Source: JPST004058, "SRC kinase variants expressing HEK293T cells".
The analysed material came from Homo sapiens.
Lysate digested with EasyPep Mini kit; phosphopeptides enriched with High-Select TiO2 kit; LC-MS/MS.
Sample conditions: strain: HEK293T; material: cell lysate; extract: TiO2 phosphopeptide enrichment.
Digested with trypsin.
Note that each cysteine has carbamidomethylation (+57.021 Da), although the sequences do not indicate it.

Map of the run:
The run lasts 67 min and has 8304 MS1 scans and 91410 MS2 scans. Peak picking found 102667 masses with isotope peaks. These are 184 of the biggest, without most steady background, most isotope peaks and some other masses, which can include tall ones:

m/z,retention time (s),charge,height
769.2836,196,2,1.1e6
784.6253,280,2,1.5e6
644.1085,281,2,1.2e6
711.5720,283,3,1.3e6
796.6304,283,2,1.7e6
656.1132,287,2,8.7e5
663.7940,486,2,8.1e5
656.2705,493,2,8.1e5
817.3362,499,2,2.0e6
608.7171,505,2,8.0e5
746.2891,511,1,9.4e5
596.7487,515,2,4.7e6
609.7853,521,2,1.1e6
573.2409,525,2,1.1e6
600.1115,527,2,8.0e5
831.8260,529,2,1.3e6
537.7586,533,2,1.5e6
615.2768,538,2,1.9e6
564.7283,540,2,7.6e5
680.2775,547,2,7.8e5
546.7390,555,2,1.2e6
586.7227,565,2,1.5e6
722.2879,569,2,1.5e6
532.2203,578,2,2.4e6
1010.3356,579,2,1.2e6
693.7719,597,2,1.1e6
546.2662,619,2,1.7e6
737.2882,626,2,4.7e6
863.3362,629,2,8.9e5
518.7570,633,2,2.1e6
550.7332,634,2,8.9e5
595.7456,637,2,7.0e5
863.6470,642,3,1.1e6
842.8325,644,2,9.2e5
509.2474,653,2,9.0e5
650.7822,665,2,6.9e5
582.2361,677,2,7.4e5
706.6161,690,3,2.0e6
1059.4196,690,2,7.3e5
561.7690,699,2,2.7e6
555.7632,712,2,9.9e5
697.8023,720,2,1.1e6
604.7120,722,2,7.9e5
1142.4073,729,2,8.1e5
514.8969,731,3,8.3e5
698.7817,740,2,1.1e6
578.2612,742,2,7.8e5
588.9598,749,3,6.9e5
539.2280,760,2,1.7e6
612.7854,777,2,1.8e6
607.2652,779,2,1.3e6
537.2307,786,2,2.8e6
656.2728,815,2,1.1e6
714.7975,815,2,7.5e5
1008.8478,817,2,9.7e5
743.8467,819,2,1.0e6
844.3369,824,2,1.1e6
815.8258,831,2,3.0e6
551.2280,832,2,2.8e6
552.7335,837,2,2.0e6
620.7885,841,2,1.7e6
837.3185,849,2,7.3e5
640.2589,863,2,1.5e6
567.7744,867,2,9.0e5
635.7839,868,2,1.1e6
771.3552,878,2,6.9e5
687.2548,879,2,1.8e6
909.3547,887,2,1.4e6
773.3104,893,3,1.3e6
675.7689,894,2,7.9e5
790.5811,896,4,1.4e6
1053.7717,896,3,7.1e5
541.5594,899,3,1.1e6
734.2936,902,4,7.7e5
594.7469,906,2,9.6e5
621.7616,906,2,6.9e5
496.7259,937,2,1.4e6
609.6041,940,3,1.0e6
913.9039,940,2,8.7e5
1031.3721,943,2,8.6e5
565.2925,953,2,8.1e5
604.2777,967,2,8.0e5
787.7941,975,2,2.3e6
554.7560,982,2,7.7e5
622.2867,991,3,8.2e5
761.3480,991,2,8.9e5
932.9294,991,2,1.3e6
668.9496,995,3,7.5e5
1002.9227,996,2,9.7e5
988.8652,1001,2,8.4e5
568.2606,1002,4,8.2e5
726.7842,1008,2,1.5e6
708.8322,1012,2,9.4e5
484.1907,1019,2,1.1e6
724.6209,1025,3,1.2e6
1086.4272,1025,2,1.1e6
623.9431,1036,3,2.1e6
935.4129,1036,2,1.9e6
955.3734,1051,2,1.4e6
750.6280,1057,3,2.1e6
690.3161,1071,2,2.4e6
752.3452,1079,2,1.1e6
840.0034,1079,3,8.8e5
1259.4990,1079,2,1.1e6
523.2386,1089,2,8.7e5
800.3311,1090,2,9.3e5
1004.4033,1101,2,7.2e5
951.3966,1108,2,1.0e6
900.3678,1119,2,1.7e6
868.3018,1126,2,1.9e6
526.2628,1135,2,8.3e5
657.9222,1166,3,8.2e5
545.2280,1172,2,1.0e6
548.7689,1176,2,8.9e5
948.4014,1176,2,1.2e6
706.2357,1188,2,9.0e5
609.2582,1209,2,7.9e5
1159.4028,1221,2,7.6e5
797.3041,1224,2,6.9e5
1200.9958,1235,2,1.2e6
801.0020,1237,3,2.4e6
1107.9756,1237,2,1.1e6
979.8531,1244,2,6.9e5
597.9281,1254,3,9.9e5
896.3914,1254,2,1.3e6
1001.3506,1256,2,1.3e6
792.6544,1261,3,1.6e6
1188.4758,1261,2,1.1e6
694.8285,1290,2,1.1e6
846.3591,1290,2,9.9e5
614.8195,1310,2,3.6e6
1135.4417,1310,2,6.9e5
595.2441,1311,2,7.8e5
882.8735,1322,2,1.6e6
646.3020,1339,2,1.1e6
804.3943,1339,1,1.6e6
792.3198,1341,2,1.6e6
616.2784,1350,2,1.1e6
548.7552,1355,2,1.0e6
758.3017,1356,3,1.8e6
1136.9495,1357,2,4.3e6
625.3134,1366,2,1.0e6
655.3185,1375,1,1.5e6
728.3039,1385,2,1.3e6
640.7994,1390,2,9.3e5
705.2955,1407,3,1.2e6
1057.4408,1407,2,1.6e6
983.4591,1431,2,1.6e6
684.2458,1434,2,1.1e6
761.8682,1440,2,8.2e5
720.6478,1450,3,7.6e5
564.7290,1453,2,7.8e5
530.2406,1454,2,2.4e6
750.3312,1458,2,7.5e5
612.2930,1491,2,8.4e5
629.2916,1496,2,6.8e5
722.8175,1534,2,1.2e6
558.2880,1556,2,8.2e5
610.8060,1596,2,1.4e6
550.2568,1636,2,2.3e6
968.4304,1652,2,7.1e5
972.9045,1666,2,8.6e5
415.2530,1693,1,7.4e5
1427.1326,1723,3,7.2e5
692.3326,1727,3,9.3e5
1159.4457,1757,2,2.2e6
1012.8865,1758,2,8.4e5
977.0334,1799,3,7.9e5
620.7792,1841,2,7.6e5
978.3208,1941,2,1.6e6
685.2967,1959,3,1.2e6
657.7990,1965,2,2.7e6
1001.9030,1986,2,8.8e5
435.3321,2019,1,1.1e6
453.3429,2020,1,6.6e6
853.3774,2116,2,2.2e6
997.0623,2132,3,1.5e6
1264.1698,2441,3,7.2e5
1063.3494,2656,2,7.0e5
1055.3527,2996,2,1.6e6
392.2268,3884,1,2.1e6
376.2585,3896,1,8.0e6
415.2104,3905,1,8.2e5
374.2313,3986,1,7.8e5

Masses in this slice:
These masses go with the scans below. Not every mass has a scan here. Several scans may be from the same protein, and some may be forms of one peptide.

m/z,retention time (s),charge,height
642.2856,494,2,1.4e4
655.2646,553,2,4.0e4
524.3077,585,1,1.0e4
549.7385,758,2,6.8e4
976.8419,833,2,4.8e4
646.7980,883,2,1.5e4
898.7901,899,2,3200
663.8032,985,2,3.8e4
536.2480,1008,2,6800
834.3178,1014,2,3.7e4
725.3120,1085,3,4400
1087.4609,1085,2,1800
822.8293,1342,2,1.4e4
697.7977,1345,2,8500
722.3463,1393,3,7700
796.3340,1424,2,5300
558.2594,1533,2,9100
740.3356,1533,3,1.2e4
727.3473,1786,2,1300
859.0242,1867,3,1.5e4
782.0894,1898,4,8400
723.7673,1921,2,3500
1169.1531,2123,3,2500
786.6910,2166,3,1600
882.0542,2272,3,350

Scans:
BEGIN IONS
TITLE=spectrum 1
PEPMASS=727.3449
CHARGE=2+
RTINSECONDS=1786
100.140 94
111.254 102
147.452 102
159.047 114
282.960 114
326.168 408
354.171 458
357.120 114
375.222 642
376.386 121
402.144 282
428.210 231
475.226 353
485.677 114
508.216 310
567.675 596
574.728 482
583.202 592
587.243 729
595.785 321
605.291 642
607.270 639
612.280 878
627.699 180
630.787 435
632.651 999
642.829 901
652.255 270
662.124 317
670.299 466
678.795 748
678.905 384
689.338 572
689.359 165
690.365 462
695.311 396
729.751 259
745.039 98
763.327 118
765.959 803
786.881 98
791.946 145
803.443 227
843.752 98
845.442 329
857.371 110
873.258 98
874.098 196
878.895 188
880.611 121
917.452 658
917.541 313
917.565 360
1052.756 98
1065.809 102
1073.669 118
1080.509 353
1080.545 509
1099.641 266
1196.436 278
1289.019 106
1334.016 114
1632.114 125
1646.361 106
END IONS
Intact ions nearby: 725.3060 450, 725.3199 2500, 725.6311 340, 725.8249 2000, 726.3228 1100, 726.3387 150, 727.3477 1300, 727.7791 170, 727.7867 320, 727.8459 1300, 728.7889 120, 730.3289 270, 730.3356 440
Potential peptides:
1. TGSQYDIQDAIDK | leaning
Protein: Desmoplakin (DSP, P15924), if the peptide is right
Fragment ions:
  375.222 y3
  595.785 y10-18^2
  652.255 b6
  689.338 y6
  917.452 y8
  1080.509 y9

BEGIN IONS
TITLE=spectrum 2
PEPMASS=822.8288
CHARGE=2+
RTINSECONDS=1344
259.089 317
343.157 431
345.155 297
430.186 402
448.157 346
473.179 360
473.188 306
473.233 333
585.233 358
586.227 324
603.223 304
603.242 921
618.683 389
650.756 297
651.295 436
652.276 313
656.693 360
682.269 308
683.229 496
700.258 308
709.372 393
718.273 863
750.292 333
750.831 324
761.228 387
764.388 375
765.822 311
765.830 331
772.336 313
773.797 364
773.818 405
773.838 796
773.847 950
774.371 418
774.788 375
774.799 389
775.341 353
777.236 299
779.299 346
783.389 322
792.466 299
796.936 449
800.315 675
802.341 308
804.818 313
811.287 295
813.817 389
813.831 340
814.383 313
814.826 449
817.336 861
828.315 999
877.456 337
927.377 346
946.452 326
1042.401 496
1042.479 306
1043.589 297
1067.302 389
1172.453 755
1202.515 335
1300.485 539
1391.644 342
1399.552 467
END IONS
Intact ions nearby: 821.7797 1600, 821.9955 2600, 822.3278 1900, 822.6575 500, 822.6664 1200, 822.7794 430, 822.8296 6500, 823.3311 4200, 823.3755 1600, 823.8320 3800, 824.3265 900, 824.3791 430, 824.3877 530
Potential peptides:
1. MNVEEDVQEEQS(+79.97)K | confident
Protein: Nucleolar protein 14 (NOP14, P78316)
Fragment ions:
  259.089 internal EE
  343.157 internal NVE
  345.155 b3
  473.188 internal VEED
  473.233 y4-98
  585.233 b5-18
  586.227 y9^2
  603.242 b5
  650.756 y10^2
  651.295 y11-98^2
  683.229 y5-17
  700.258 y5
  718.273 b6
  773.838 parent-98^2
  800.315 b7-17
  811.287 y6-17
  813.817 parent-18^2
  817.336 b7
  828.315 y6
  927.377 y7
  1042.401 y8
  1202.515 y10-98
  1300.485 y10
  1399.552 y11

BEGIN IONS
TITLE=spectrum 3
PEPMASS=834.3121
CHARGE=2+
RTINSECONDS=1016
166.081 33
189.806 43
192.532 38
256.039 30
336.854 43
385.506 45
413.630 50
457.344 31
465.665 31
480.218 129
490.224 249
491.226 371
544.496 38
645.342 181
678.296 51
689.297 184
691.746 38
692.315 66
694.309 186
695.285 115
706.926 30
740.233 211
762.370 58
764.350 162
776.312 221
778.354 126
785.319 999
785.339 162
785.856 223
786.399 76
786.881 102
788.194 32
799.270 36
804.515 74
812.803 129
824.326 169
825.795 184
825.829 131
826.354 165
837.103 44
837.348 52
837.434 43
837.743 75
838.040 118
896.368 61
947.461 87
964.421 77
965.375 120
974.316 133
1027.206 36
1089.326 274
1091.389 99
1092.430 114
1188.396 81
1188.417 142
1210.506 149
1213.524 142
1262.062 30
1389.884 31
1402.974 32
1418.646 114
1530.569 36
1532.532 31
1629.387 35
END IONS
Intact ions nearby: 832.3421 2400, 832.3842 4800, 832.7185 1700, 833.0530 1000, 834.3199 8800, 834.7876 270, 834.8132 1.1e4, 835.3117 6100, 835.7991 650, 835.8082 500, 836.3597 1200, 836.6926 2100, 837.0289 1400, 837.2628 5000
Potential peptides:
1. HNDIVDSDS(+79.97)DAEDR | fairly confident
Protein: Nucleolar protein 14 (NOP14, P78316)
Fragment ions:
  480.218 b4
  490.224 y4
  694.309 b6
  785.319 parent-98^2
  825.795 parent-17^2
  896.368 b8
  965.375 b9-98
  974.316 y8
  1089.326 y9
  1188.396 y10
  1530.569 y13

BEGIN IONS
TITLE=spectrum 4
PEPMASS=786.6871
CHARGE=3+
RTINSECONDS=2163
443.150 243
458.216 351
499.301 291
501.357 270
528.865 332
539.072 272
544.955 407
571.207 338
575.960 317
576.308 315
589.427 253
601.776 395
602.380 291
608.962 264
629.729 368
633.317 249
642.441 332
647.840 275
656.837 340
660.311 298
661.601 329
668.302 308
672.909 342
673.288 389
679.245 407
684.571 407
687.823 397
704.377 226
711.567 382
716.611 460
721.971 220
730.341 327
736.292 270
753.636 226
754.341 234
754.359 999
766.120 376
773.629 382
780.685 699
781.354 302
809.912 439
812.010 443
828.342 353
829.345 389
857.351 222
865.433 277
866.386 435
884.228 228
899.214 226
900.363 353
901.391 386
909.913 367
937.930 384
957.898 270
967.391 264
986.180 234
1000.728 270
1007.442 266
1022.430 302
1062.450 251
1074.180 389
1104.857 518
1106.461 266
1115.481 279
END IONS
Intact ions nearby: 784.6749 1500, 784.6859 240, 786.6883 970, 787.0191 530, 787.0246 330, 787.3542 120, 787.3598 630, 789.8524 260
Potential peptides:
1. KADSEEERDDVST(+79.97)LGSMLPAK | doubtful
2. KADSEEERDDVS(+79.97)TLGSMLPAK | doubtful
3. KADSEEERDDVSTLGS(+79.97)MLPAK | doubtful
4. KADS(+79.97)EEERDDVSTLGSMLPAK | doubtful
The site of the modification is ambiguous.
Protein: Polyhomeotic-like protein 1 (PHC1, P78364)
Fragment ions under the best match:
  780.685 parent-18^3
  828.342 b14^2
  900.363 b16^2
  1022.430 b18^2
  1062.450 b19-17^2
  1115.481 y20^2

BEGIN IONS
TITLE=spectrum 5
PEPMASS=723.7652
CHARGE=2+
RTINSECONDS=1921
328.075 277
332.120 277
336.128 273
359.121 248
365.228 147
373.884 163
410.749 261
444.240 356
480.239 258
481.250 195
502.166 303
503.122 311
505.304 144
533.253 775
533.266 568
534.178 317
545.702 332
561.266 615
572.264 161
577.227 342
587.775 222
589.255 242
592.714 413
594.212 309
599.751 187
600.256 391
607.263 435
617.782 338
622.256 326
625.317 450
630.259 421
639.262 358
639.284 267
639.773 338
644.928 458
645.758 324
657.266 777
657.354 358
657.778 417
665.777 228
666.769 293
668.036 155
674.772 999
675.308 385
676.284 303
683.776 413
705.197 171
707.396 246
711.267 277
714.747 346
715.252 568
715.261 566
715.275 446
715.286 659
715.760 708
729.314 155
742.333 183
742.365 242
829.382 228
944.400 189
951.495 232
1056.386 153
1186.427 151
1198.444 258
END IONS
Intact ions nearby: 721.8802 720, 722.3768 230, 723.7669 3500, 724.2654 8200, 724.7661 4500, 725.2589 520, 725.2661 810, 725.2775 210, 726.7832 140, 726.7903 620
Potential peptides:
1. (-17.03)-QHSS(+79.97)DSFDDAFK | fairly confident
2. (-17.03)-QHS(+79.97)SDSFDDAFK | doubtful
The site of the modification is ambiguous.
Protein: Cap-specific mRNA (nucleoside-2'-O-)-methyltransferase 1 (CMTR1, Q8N1G2)
Fragment ions under the best match:
  336.128 b3
  480.239 y4
  503.122 b4
  674.772 parent-98^2
  705.197 b6
  714.747 parent-18^2
  715.252 parent-17^2
  742.333 y6
  829.382 y7
  944.400 y8
  1198.444 y10

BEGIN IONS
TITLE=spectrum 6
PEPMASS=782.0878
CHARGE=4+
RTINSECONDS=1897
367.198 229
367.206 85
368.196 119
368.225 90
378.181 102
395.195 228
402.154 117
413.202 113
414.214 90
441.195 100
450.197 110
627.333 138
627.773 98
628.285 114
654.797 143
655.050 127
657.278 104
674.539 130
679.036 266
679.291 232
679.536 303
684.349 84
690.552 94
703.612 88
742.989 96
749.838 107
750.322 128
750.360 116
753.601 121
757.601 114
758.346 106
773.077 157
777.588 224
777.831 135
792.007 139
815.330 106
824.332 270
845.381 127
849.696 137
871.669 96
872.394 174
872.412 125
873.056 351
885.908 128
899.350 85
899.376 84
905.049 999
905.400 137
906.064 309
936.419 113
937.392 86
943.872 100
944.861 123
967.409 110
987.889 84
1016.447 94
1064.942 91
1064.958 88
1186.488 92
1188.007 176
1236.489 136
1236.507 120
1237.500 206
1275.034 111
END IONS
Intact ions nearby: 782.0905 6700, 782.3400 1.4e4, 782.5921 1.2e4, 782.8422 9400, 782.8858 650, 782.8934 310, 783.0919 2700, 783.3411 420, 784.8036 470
Potential peptides:
1. EPSVPASCAVSATYERS(+79.97)PS(+79.97)PAHLPDDPK | doubtful
2. EPSVPASCAVSATY(+79.97)ERSPS(+79.97)PAHLPDDPK | doubtful
3. EPSVPASCAVSATY(+79.97)ERS(+79.97)PSPAHLPDDPK | doubtful
The site of the modification is ambiguous.
Protein: La-related protein 4B (LARP4B, Q92615), if the peptide is right
Fragment ions under the best match:
  395.195 b4-18
  413.202 b4
  441.195 internal LPDD
  657.278 y16^3
  684.349 y6
  742.989 y19^3
  757.601 parent-98^4
  777.588 parent-18^4
  777.831 parent-17^4
  885.908 y15-98^2
  899.376 b9
  905.049 y24^3
  936.419 b18-98^2
  1236.507 y11-17

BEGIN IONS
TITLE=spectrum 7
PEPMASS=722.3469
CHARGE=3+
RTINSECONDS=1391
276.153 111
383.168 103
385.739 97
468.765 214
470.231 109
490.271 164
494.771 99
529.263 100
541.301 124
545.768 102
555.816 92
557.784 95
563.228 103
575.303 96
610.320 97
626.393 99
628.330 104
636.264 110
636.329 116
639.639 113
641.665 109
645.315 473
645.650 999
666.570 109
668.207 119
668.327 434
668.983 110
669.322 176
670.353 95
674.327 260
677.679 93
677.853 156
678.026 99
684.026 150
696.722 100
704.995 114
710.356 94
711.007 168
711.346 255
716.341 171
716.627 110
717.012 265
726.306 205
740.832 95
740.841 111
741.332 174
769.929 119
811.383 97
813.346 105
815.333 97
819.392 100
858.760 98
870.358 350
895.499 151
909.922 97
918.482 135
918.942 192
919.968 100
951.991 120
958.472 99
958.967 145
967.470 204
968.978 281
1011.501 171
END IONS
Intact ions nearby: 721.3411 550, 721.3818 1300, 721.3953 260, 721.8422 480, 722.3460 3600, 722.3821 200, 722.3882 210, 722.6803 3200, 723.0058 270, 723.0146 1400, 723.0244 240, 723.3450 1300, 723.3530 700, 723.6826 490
Potential peptides:
1. GSSPSIRPIQGSQGSSS(+79.97)PVEK | fairly confident
2. GSSPSIRPIQGSQGSS(+79.97)SPVEK | doubtful
The site of the modification is ambiguous.
Protein: Ubiquitin carboxyl-terminal hydrolase BAP1 (BAP1, Q92560)
Fragment ions under the best match:
  276.153 y2
  529.263 b6
  541.301 y5-98
  563.228 y11-17^2
  575.303 b12-18^2
  628.330 y6-98
  645.315 y18^3
  645.650 y18^3 M+1
  668.327 b7-17
  674.327 y19^3
  711.346 b15-18^2
  716.341 parent-18^3
  726.306 y6
  740.841 y14^2
  813.346 y7
  870.358 y8
  895.499 b9
  918.482 y18-98^2
  918.942 y17^2
  958.472 y18-18^2
  958.967 y18-17^2
  967.470 y18^2

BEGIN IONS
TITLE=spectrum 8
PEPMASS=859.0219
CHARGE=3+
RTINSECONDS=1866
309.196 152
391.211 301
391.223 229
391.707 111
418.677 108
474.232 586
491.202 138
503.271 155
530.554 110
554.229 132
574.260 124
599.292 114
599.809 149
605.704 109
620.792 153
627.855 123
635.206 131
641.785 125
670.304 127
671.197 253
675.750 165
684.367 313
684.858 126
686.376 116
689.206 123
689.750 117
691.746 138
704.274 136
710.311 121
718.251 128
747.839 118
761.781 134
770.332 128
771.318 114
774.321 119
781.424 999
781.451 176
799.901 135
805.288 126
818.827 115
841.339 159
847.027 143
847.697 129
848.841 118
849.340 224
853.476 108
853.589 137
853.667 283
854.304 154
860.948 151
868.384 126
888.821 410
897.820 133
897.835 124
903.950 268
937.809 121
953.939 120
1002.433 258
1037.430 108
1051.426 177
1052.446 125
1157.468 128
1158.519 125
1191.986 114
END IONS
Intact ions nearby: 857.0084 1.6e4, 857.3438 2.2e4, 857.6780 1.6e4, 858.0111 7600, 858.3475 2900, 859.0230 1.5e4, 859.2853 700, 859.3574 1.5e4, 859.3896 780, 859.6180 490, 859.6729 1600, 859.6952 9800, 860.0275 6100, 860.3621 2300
Potential peptides:
1. S(+79.97)RS(+79.97)PT(+79.97)PPSSAGLGSNSAPPIPDSR | doubtful
2. S(+79.97)RS(+79.97)PTPPSS(+79.97)AGLGSNSAPPIPDSR | doubtful
3. S(+79.97)RS(+79.97)PTPPS(+79.97)SAGLGSNSAPPIPDSR | doubtful
4. SRS(+79.97)PT(+79.97)PPSS(+79.97)AGLGSNSAPPIPDSR | doubtful
The site of the modification is ambiguous.
Protein: Calcium homeostasis endoplasmic reticulum protein (CHERP, Q8IWX8), if the peptide is right
Fragment ions under the best match:
  391.211 y7^2
  474.232 y4
  599.292 y12^2
  671.197 b5-98
  684.367 y6
  689.750 b12^2
  718.251 b13^2
  761.781 b14^2
  781.424 y7
  848.841 b17-98^2
  849.340 b17-98^2 M+1
  888.821 b17-18^2
  897.835 b17^2
  903.950 y19^2
  1002.433 b20-98^2
  1051.426 b20^2
  1157.468 b22^2
  1191.986 b23-18^2

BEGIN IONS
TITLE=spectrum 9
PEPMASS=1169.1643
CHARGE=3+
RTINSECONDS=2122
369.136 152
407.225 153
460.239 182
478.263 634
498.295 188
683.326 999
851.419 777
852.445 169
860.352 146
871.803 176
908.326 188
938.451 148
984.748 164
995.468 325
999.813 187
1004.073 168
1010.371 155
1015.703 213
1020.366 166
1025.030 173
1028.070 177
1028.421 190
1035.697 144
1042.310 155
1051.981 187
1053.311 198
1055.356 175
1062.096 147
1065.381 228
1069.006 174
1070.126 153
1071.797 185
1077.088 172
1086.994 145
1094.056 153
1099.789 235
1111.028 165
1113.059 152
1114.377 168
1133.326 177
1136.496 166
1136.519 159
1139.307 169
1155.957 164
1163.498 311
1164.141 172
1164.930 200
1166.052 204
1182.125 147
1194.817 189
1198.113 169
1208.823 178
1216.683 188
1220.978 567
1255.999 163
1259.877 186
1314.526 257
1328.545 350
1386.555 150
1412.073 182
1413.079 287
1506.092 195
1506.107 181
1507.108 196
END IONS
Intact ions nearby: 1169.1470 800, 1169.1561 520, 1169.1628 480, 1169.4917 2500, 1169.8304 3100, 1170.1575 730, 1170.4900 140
Potential peptides:
1. (-17.03)-QVLT(+79.97)APGSAGQPRSEDEDS(+79.97)LEEAGSPAPGPCPR | doubtful
2. (-17.03)-QVLT(+79.97)APGSAGQPRS(+79.97)EDEDSLEEAGSPAPGPCPR | doubtful
3. (-17.03)-QVLT(+79.97)APGS(+79.97)AGQPRSEDEDSLEEAGSPAPGPCPR | doubtful
4. (-17.03)-QVLTAPGS(+79.97)AGQPRSEDEDS(+79.97)LEEAGSPAPGPCPR | doubtful
The site of the modification is ambiguous.
Protein: Kelch domain-containing protein 4 (KLHDC4, Q8TBB5), if the peptide is right
Fragment ions under the best match:
  407.225 b4-98
  478.263 b5-98
  683.326 y6
  851.419 y8
  860.352 y16^2
  938.451 y9
  995.468 y10
  1136.496 parent-98^3
  1155.957 b21^2
  1255.999 b23^2
  1412.073 b27^2

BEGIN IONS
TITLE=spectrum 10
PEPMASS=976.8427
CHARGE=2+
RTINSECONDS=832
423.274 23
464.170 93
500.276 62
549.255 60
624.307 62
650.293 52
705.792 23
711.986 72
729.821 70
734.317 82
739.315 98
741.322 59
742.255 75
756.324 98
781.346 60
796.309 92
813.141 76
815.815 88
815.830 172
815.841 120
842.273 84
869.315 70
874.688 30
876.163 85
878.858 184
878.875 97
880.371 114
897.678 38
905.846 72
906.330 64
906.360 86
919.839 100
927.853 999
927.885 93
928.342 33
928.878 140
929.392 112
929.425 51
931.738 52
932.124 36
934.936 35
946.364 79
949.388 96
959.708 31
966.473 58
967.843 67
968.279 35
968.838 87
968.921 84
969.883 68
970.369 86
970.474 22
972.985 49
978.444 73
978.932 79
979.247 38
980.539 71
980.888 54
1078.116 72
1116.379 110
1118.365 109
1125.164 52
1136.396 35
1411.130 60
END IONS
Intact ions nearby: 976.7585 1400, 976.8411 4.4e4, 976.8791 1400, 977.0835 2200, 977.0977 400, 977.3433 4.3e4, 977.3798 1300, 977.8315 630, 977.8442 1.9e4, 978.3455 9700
Potential peptides:
1. RKPS(+79.97)TS(+79.97)DDS(+79.97)DSNFEK | tentative
2. RKPST(+79.97)S(+79.97)DDS(+79.97)DSNFEK | doubtful
3. RKPS(+79.97)T(+79.97)SDDS(+79.97)DSNFEK | doubtful
The site of the modification is ambiguous.
Protein: DNA topoisomerase 2-alpha (TOP2A, P11388), if the peptide is right
Fragment ions under the best match:
  549.255 b4
  624.307 y5
  650.293 b5
  739.315 y6
  906.330 y7
  927.853 parent-98^2
  949.388 b8-98
  967.843 parent-18^2
  1116.379 b9-98
  1118.365 y9-18
  1136.396 y9

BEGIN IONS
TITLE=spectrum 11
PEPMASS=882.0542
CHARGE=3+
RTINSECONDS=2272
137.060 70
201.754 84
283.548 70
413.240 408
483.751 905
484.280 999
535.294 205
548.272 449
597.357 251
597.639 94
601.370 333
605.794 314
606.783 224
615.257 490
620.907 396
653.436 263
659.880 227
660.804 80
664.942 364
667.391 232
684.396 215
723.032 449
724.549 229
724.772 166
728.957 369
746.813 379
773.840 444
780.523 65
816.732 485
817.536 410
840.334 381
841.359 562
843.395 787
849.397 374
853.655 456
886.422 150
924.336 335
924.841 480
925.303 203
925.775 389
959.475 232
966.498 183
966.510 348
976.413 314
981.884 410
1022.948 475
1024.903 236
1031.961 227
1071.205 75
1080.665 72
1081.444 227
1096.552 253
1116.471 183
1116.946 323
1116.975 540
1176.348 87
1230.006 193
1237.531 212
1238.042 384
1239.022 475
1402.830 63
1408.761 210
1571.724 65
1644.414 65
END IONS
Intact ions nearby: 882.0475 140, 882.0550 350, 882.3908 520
Potential peptides:
1. VAELALSLS(+79.97)STS(+79.97)DDEPPSSVSHGAK | doubtful
2. VAELALSLS(+79.97)S(+79.97)TSDDEPPSSVSHGAK | doubtful
3. VAELALSLSS(+79.97)TS(+79.97)DDEPPSSVSHGAK | doubtful
4. VAELALSLS(+79.97)ST(+79.97)SDDEPPSSVSHGAK | doubtful
The site of the modification is ambiguous.
Protein: Cap-specific mRNA (nucleoside-2'-O-)-methyltransferase 1 (CMTR1, Q8N1G2), if the peptide is right
Fragment ions under the best match:
  413.240 b4
  483.751 y10^2
  484.280 b5
  548.272 y11^2
  597.357 b6
  605.794 y12^2
  684.396 b7
  746.813 y14^2
  849.397 parent-98^3
  924.336 y17^2
  924.841 y17^2 M+1
  966.498 y10
  1031.961 y20-98^2
  1116.471 y21^2
  1237.531 y23^2
  1238.042 y23^2 M+1

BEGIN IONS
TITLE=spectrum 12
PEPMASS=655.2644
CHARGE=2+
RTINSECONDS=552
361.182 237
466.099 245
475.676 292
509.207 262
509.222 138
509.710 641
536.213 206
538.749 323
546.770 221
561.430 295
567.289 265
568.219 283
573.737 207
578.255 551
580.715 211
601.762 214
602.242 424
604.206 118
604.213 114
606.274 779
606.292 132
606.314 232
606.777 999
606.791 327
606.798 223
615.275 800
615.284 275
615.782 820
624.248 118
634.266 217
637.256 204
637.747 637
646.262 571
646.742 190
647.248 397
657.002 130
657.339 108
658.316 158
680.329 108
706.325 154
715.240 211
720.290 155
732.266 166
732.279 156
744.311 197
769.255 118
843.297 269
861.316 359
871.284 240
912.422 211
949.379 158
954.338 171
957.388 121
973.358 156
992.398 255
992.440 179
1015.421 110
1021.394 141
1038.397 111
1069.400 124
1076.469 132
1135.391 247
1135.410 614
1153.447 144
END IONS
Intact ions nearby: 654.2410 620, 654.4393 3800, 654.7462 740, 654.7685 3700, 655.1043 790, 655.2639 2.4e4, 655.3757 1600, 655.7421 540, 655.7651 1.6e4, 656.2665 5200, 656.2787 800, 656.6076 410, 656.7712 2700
Potential peptides:
1. YEREQY(+79.97)ADR | confident
Protein: RNA-binding protein 4 (RBM4, Q9BWF3)
Fragment ions:
  361.182 y3
  509.207 y7^2
  568.219 b8^2
  573.737 y8^2
  578.255 b4
  604.213 y4
  606.274 parent-98^2
  606.777 parent-98^2 M+1
  646.262 parent-18^2
  646.742 parent-17^2
  706.325 b5
  715.240 y5-17
  732.266 y5
  843.297 y6-18
  861.316 y6
  1135.410 b8

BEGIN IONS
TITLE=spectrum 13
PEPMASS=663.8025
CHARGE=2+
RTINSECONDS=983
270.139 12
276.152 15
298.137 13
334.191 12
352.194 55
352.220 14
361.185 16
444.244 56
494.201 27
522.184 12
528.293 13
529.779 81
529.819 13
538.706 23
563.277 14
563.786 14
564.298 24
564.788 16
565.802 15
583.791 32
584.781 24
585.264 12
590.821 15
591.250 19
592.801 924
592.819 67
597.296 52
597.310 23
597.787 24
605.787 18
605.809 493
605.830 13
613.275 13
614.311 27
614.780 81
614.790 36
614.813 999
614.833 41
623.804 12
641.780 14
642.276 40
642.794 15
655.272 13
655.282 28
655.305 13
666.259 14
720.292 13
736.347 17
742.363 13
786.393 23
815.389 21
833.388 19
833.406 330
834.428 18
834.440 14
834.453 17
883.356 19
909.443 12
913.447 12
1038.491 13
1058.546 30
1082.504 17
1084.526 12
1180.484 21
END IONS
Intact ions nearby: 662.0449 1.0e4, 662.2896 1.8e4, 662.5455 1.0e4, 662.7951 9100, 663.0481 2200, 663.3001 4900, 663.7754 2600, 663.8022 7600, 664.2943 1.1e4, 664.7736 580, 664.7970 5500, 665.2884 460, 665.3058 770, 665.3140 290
Potential peptides:
1. TS(+79.97)PKPEYPAEK | confident
Protein: Zinc finger homeobox protein 4 (ZFHX4, Q86UP3)
Fragment ions:
  276.152 y2
  298.137 internal PAE
  444.244 y4
  494.201 b4
  529.779 y9^2
  591.250 b5
  613.275 y10^2
  614.813 parent-98^2
  655.282 parent-17^2
  720.292 b6
  736.347 y6
  815.389 y7-18
  833.406 y7
  883.356 b7
  1058.546 y9
  1082.504 b10-98
  1180.484 b10

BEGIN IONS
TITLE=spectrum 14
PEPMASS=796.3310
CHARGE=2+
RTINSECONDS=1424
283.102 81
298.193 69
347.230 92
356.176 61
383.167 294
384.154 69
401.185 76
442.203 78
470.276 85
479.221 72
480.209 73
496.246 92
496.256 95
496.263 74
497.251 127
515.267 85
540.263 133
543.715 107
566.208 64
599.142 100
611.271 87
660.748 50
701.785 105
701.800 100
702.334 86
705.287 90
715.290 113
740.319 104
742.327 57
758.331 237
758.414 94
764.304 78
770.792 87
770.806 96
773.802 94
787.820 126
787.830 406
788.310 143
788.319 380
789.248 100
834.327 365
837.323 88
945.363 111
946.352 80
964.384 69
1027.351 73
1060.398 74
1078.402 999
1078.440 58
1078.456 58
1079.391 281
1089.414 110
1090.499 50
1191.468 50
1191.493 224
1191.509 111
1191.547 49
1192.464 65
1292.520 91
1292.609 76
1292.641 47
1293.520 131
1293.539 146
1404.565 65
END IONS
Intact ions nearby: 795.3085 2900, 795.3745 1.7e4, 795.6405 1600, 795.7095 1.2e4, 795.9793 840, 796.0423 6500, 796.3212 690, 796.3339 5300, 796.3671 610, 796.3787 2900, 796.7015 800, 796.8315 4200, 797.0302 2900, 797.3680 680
Potential peptides:
1. GNQTIDEEY(+79.97)DSIK | confident
Protein: Proton myo-inositol cotransporter (SLC2A13, Q96QE2)
Fragment ions:
  283.102 b3-17
  347.230 y3
  383.167 b4-18
  384.154 b4-17
  401.185 b4
  496.256 b5-18
  611.271 b6-18
  701.785 y11-18^2
  705.287 y5
  740.319 b7-18
  758.331 b7
  787.820 parent-17^2
  834.327 y6
  945.363 y7-18
  946.352 y7-17
  1060.398 y8-18
  1078.402 y8
  1191.493 y9
  1292.520 y10
  1293.520 y10 M+1

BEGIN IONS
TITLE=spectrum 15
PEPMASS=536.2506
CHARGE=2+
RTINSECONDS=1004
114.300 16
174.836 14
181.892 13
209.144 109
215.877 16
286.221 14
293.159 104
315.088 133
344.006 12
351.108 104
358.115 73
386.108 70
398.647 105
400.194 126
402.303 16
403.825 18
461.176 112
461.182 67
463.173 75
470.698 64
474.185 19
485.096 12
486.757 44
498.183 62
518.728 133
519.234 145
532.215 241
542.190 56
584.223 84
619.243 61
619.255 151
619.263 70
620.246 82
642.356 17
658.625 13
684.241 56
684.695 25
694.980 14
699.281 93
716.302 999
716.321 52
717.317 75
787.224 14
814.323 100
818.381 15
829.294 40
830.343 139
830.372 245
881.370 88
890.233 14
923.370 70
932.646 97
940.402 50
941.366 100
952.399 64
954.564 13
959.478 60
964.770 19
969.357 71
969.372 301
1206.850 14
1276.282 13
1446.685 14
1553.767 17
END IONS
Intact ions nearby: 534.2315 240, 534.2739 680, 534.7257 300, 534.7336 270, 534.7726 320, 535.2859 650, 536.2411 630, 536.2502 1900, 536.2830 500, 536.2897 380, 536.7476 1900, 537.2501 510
Potential peptides:
1. IQNPSAY(+79.97)AK | confident
Protein: La-related protein 4B (LARP4B, Q92615)
Fragment ions:
  386.108 internal AY(+79.97)A
  461.182 y3
  470.698 y8-18^2
  532.215 y4
  619.243 y5
  699.281 y6-17
  716.302 y6
  830.343 y7
  940.402 y8-18
  941.366 y8-17

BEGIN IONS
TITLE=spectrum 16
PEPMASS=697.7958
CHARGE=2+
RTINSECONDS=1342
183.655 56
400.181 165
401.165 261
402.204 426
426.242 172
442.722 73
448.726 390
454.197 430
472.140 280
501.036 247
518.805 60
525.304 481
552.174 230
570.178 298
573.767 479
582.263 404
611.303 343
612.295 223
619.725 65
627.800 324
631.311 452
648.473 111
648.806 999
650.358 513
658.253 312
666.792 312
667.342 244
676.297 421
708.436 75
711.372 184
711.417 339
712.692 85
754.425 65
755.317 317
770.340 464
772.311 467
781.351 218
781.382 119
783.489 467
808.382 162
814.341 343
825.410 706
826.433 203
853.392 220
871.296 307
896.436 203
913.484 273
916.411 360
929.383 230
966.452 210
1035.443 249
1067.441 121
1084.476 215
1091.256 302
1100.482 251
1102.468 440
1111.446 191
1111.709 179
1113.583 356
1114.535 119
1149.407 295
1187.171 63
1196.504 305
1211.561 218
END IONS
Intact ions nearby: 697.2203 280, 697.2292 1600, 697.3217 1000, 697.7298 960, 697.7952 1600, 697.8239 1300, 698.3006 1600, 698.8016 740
Potential peptides:
1. PVSAAVDANASES(+79.97)P | fairly confident
2. PVSAAVDANAS(+79.97)ESP | doubtful
The site of the modification is ambiguous.
Protein: Golgi reassembly-stacking protein 2 (GORASP2, Q9H8Y8)
Fragment ions under the best match:
  400.181 internal VDAN
  401.165 y4-98
  426.242 b5
  525.304 b6
  552.174 y5-18
  570.178 y5
  648.806 parent-98^2
  711.372 b8
  772.311 y8-98
  808.382 b9-17
  825.410 b9
  896.436 b10
  966.452 b11-17
  1100.482 y12-98
  1111.446 y11

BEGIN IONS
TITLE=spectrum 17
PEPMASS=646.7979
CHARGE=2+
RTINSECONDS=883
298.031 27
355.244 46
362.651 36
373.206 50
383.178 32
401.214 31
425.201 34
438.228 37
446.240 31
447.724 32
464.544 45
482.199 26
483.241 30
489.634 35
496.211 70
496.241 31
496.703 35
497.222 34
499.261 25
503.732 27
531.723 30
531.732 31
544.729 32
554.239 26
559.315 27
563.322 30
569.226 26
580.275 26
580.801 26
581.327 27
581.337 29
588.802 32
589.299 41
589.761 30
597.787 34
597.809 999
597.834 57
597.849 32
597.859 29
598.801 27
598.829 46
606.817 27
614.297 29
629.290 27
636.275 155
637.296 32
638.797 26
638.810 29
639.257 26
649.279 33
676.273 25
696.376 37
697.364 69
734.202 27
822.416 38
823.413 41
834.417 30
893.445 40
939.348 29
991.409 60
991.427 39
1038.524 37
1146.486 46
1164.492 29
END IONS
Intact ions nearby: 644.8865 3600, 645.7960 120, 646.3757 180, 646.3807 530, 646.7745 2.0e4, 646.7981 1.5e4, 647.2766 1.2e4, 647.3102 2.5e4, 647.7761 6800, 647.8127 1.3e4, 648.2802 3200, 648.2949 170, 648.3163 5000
Potential peptides:
1. RVVPEDGS(+79.97)PEK | leaning
Protein: A-kinase anchor protein 17A (AKAP17A, Q02040), if the peptide is right
Fragment ions:
  355.244 b3
  373.206 y3
  563.322 b5-18
  581.337 b5
  597.809 parent-98^2
  822.416 b8-98
  1146.486 b10

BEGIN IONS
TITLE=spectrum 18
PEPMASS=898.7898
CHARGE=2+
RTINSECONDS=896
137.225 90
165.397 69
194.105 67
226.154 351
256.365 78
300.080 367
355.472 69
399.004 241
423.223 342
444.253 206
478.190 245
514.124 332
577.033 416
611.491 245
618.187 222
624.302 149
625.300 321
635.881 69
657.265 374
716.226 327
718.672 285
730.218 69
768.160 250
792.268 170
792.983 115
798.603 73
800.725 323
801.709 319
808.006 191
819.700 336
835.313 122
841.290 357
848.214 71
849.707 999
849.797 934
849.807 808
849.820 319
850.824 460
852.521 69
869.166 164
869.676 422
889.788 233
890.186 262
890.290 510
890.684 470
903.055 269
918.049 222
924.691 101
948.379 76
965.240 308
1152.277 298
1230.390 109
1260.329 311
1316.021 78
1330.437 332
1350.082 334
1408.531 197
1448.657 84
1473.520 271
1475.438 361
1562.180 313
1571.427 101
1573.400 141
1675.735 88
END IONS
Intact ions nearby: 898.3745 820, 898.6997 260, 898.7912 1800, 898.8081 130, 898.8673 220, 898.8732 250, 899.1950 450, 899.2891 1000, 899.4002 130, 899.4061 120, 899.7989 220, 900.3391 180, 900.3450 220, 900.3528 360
Potential peptides: not identified

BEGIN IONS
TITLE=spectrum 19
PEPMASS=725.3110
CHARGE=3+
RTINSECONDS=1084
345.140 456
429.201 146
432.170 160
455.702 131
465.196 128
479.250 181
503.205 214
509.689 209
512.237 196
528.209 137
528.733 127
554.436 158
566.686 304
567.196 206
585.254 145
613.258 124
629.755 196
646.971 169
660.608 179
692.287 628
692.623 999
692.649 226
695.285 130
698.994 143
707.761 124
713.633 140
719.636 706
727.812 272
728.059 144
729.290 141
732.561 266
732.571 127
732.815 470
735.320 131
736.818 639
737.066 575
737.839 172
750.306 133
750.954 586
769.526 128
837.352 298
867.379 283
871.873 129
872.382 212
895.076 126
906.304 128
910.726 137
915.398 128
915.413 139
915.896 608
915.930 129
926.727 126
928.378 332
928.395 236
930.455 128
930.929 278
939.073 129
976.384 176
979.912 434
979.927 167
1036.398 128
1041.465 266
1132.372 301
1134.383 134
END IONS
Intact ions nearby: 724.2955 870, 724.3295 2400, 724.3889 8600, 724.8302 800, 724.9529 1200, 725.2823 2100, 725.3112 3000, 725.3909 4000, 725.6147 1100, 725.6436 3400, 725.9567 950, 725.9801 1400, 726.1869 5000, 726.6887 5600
Potential peptides:
1. SQESGGTESAANPT(+79.97)PS(+79.97)PIRK | fairly confident
Protein: G protein-regulated inducer of neurite outgrowth 3 (GPRIN3, Q6ZVF9)
Fragment ions:
  345.140 b3
  432.170 b4
  479.250 y8-98^2
  528.209 b6-18
  585.254 y9^2
  692.649 parent-98^3
  719.636 parent-17^3
  871.873 y16^2
  872.382 y16^2 M+1
  915.398 y17^2
  930.929 y18-98^2
  979.912 y18^2

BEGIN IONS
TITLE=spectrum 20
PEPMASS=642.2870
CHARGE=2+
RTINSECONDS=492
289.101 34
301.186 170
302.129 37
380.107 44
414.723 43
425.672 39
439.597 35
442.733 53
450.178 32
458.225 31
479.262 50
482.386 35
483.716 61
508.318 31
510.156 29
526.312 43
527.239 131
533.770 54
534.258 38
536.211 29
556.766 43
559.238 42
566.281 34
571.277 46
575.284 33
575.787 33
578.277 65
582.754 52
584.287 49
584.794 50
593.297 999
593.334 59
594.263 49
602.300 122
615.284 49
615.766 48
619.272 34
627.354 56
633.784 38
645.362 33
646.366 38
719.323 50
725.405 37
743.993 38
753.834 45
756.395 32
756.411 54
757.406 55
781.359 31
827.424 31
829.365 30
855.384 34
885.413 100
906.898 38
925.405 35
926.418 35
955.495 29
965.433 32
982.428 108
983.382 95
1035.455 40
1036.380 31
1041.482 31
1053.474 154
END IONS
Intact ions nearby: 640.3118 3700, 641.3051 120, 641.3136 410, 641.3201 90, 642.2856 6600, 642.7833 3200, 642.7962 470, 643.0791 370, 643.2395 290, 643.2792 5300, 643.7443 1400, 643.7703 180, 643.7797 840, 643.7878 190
Potential peptides:
1. TEAGAETRS(+79.97)PGK | fairly confident
Protein: ATP-dependent RNA helicase DDX24 (DDX24, Q9GZR7)
Fragment ions:
  301.186 y3
  302.129 b3
  442.733 y9-98^2
  450.178 y4-18
  526.312 y5-98
  527.239 y10^2
  559.238 b6
  582.754 y11-18^2
  593.297 parent-98^2
  627.354 y6-98
  633.784 parent-17^2
  756.395 y7-98
  827.424 y8-98
  885.413 b9-98
  925.405 y8
  955.495 y10-98
  982.428 y9
  983.382 b9
  1035.455 y10-18
  1053.474 y10

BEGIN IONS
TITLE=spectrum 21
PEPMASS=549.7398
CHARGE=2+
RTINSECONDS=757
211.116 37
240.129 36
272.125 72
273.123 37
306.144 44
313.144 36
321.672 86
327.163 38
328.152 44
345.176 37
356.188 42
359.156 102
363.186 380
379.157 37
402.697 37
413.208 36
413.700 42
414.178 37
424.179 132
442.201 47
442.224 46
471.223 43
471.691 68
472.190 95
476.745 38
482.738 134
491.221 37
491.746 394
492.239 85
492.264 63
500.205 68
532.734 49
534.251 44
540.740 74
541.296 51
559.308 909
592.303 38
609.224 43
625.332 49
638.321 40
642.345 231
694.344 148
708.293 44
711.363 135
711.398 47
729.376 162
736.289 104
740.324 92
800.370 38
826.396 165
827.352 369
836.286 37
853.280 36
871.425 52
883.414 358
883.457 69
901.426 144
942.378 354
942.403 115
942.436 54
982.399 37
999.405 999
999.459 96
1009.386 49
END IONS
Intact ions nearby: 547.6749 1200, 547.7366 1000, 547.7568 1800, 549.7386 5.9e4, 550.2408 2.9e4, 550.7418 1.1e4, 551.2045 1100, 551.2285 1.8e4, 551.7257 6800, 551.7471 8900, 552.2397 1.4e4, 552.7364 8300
Potential peptides:
1. VGDST(+79.97)PVSEK | confident
Protein: Golgi reassembly-stacking protein 2 (GORASP2, Q9H8Y8)
Fragment ions:
  272.125 b3
  321.672 y6-98^2
  345.176 y3-18
  359.156 b4
  363.186 y3
  414.178 y7^2
  471.691 y8^2
  500.205 y9^2
  540.740 parent-18^2
  541.296 y5-18
  559.308 y5
  638.321 b7-98
  642.345 y6-98
  708.293 a7
  729.376 y7-98
  736.289 b7
  740.324 y6
  827.352 y7
  901.426 y9-98
  942.378 y8
  999.405 y9

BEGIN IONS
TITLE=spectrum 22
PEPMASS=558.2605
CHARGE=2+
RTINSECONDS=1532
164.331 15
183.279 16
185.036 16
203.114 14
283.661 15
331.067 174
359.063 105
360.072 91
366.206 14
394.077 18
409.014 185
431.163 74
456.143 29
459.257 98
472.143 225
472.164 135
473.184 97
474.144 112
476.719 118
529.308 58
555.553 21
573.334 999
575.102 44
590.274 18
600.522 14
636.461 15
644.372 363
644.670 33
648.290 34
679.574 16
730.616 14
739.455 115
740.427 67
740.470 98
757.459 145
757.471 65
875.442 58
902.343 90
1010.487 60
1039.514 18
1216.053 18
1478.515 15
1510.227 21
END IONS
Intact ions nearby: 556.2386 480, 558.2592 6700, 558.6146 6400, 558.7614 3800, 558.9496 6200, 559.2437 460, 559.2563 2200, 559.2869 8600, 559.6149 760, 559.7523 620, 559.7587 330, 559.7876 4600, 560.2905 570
Potential peptides:
1. DY(+79.97)LAPTTVR | fairly confident
Protein: Zinc finger homeobox protein 4 (ZFHX4, Q86UP3)
Fragment ions:
  331.067 a2
  359.063 b2
  459.257 y4-17
  472.143 b3
  573.334 y5
  644.372 y6
  740.427 y7-17
  757.459 y7

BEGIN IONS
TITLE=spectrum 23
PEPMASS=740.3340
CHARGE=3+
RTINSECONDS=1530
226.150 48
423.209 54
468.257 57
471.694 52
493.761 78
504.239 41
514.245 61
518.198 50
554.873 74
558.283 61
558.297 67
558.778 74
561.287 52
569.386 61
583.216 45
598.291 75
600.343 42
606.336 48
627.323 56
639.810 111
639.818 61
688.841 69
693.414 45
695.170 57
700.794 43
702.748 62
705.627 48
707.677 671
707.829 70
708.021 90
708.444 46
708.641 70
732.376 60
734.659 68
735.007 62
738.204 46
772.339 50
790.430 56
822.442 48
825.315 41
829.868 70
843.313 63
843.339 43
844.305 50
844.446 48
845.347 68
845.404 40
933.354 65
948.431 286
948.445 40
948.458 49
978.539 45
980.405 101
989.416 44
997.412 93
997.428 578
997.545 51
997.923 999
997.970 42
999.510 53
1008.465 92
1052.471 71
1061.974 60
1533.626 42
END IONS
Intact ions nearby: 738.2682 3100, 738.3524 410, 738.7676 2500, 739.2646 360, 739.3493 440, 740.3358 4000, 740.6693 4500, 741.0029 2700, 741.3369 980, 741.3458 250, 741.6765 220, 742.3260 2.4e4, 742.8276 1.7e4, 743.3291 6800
Potential peptides:
1. PKPVRDEYEYVS(+79.97)DDGELK | confident
Protein: Lysine-specific demethylase PHF2 (PHF2, O75151)
Fragment ions:
  468.257 internal PVRD
  471.694 y8^2
  504.239 y9-98^2
  561.287 y5
  688.841 b11^2
  693.414 b6
  707.677 parent-98^3
  734.659 parent-17^3
  772.339 b12^2
  822.442 b7
  825.315 y7-18
  829.868 b13^2
  843.313 y7
  948.431 y16-98^2
  980.405 b16^2
  997.428 y16^2
  997.923 y16^2 M+1
  1052.471 y17-18^2

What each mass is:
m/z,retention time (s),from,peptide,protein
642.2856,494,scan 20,TEAGAETRS(+79.97)PGK,DDX24
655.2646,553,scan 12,YEREQY(+79.97)ADR,RBM4
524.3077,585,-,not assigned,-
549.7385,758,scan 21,VGDST(+79.97)PVSEK,GORASP2
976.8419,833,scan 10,RKPS(+79.97)TS(+79.97)DDS(+79.97)DSNFEK (only a guess),"TOP2A, if the peptide is right"
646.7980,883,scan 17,RVVPEDGS(+79.97)PEK (uncertain),"AKAP17A, if the peptide is right"
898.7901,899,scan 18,not assigned,-
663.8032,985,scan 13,TS(+79.97)PKPEYPAEK,ZFHX4
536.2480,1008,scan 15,IQNPSAY(+79.97)AK,LARP4B
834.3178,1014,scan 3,HNDIVDSDS(+79.97)DAEDR,NOP14
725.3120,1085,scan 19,SQESGGTESAANPT(+79.97)PS(+79.97)PIRK,GPRIN3
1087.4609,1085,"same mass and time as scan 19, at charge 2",SQESGGTESAANPT(+79.97)PS(+79.97)PIRK,GPRIN3
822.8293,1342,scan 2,MNVEEDVQEEQS(+79.97)K,NOP14
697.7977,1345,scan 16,PVSAAVDANASES(+79.97)P (site uncertain),GORASP2
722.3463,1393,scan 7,GSSPSIRPIQGSQGSSS(+79.97)PVEK (site uncertain),BAP1
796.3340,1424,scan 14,GNQTIDEEY(+79.97)DSIK,SLC2A13
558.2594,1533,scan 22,DY(+79.97)LAPTTVR,ZFHX4
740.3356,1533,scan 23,PKPVRDEYEYVS(+79.97)DDGELK,PHF2
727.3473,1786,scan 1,TGSQYDIQDAIDK (uncertain),"DSP, if the peptide is right"
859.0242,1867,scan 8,S(+79.97)RS(+79.97)PT(+79.97)PPSSAGLGSNSAPPIPDSR (only a guess),"CHERP, if the peptide is right"
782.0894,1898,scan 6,EPSVPASCAVSATYERS(+79.97)PS(+79.97)PAHLPDDPK (only a guess),"LARP4B, if the peptide is right"
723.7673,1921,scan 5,(-17.03)-QHSS(+79.97)DSFDDAFK (site uncertain),CMTR1
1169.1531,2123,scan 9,(-17.03)-QVLT(+79.97)APGSAGQPRSEDEDS(+79.97)LEEAGSPAPGPCPR (only a guess),"KLHDC4, if the peptide is right"
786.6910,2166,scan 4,KADSEEERDDVST(+79.97)LGSMLPAK (site uncertain),PHC1
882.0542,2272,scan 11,VAELALSLS(+79.97)STS(+79.97)DDEPPSSVSHGAK (only a guess),"CMTR1, if the peptide is right"

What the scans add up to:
- Scans 2 and 3: 2 peptides of Nucleolar protein 14 (NOP14, P78316). These scans cover residues 140-153 and 338-350 of its 857 residues.
- Scans 13 and 22: 2 peptides of Zinc finger homeobox protein 4 (ZFHX4, Q86UP3). These scans cover residues 2357-2367 and 3003-3011 of its 3567 residues.
- Scans 16 and 21: 2 peptides of Golgi reassembly-stacking protein 2 (GORASP2, Q9H8Y8). These scans cover residues 429-452 of its 452 residues.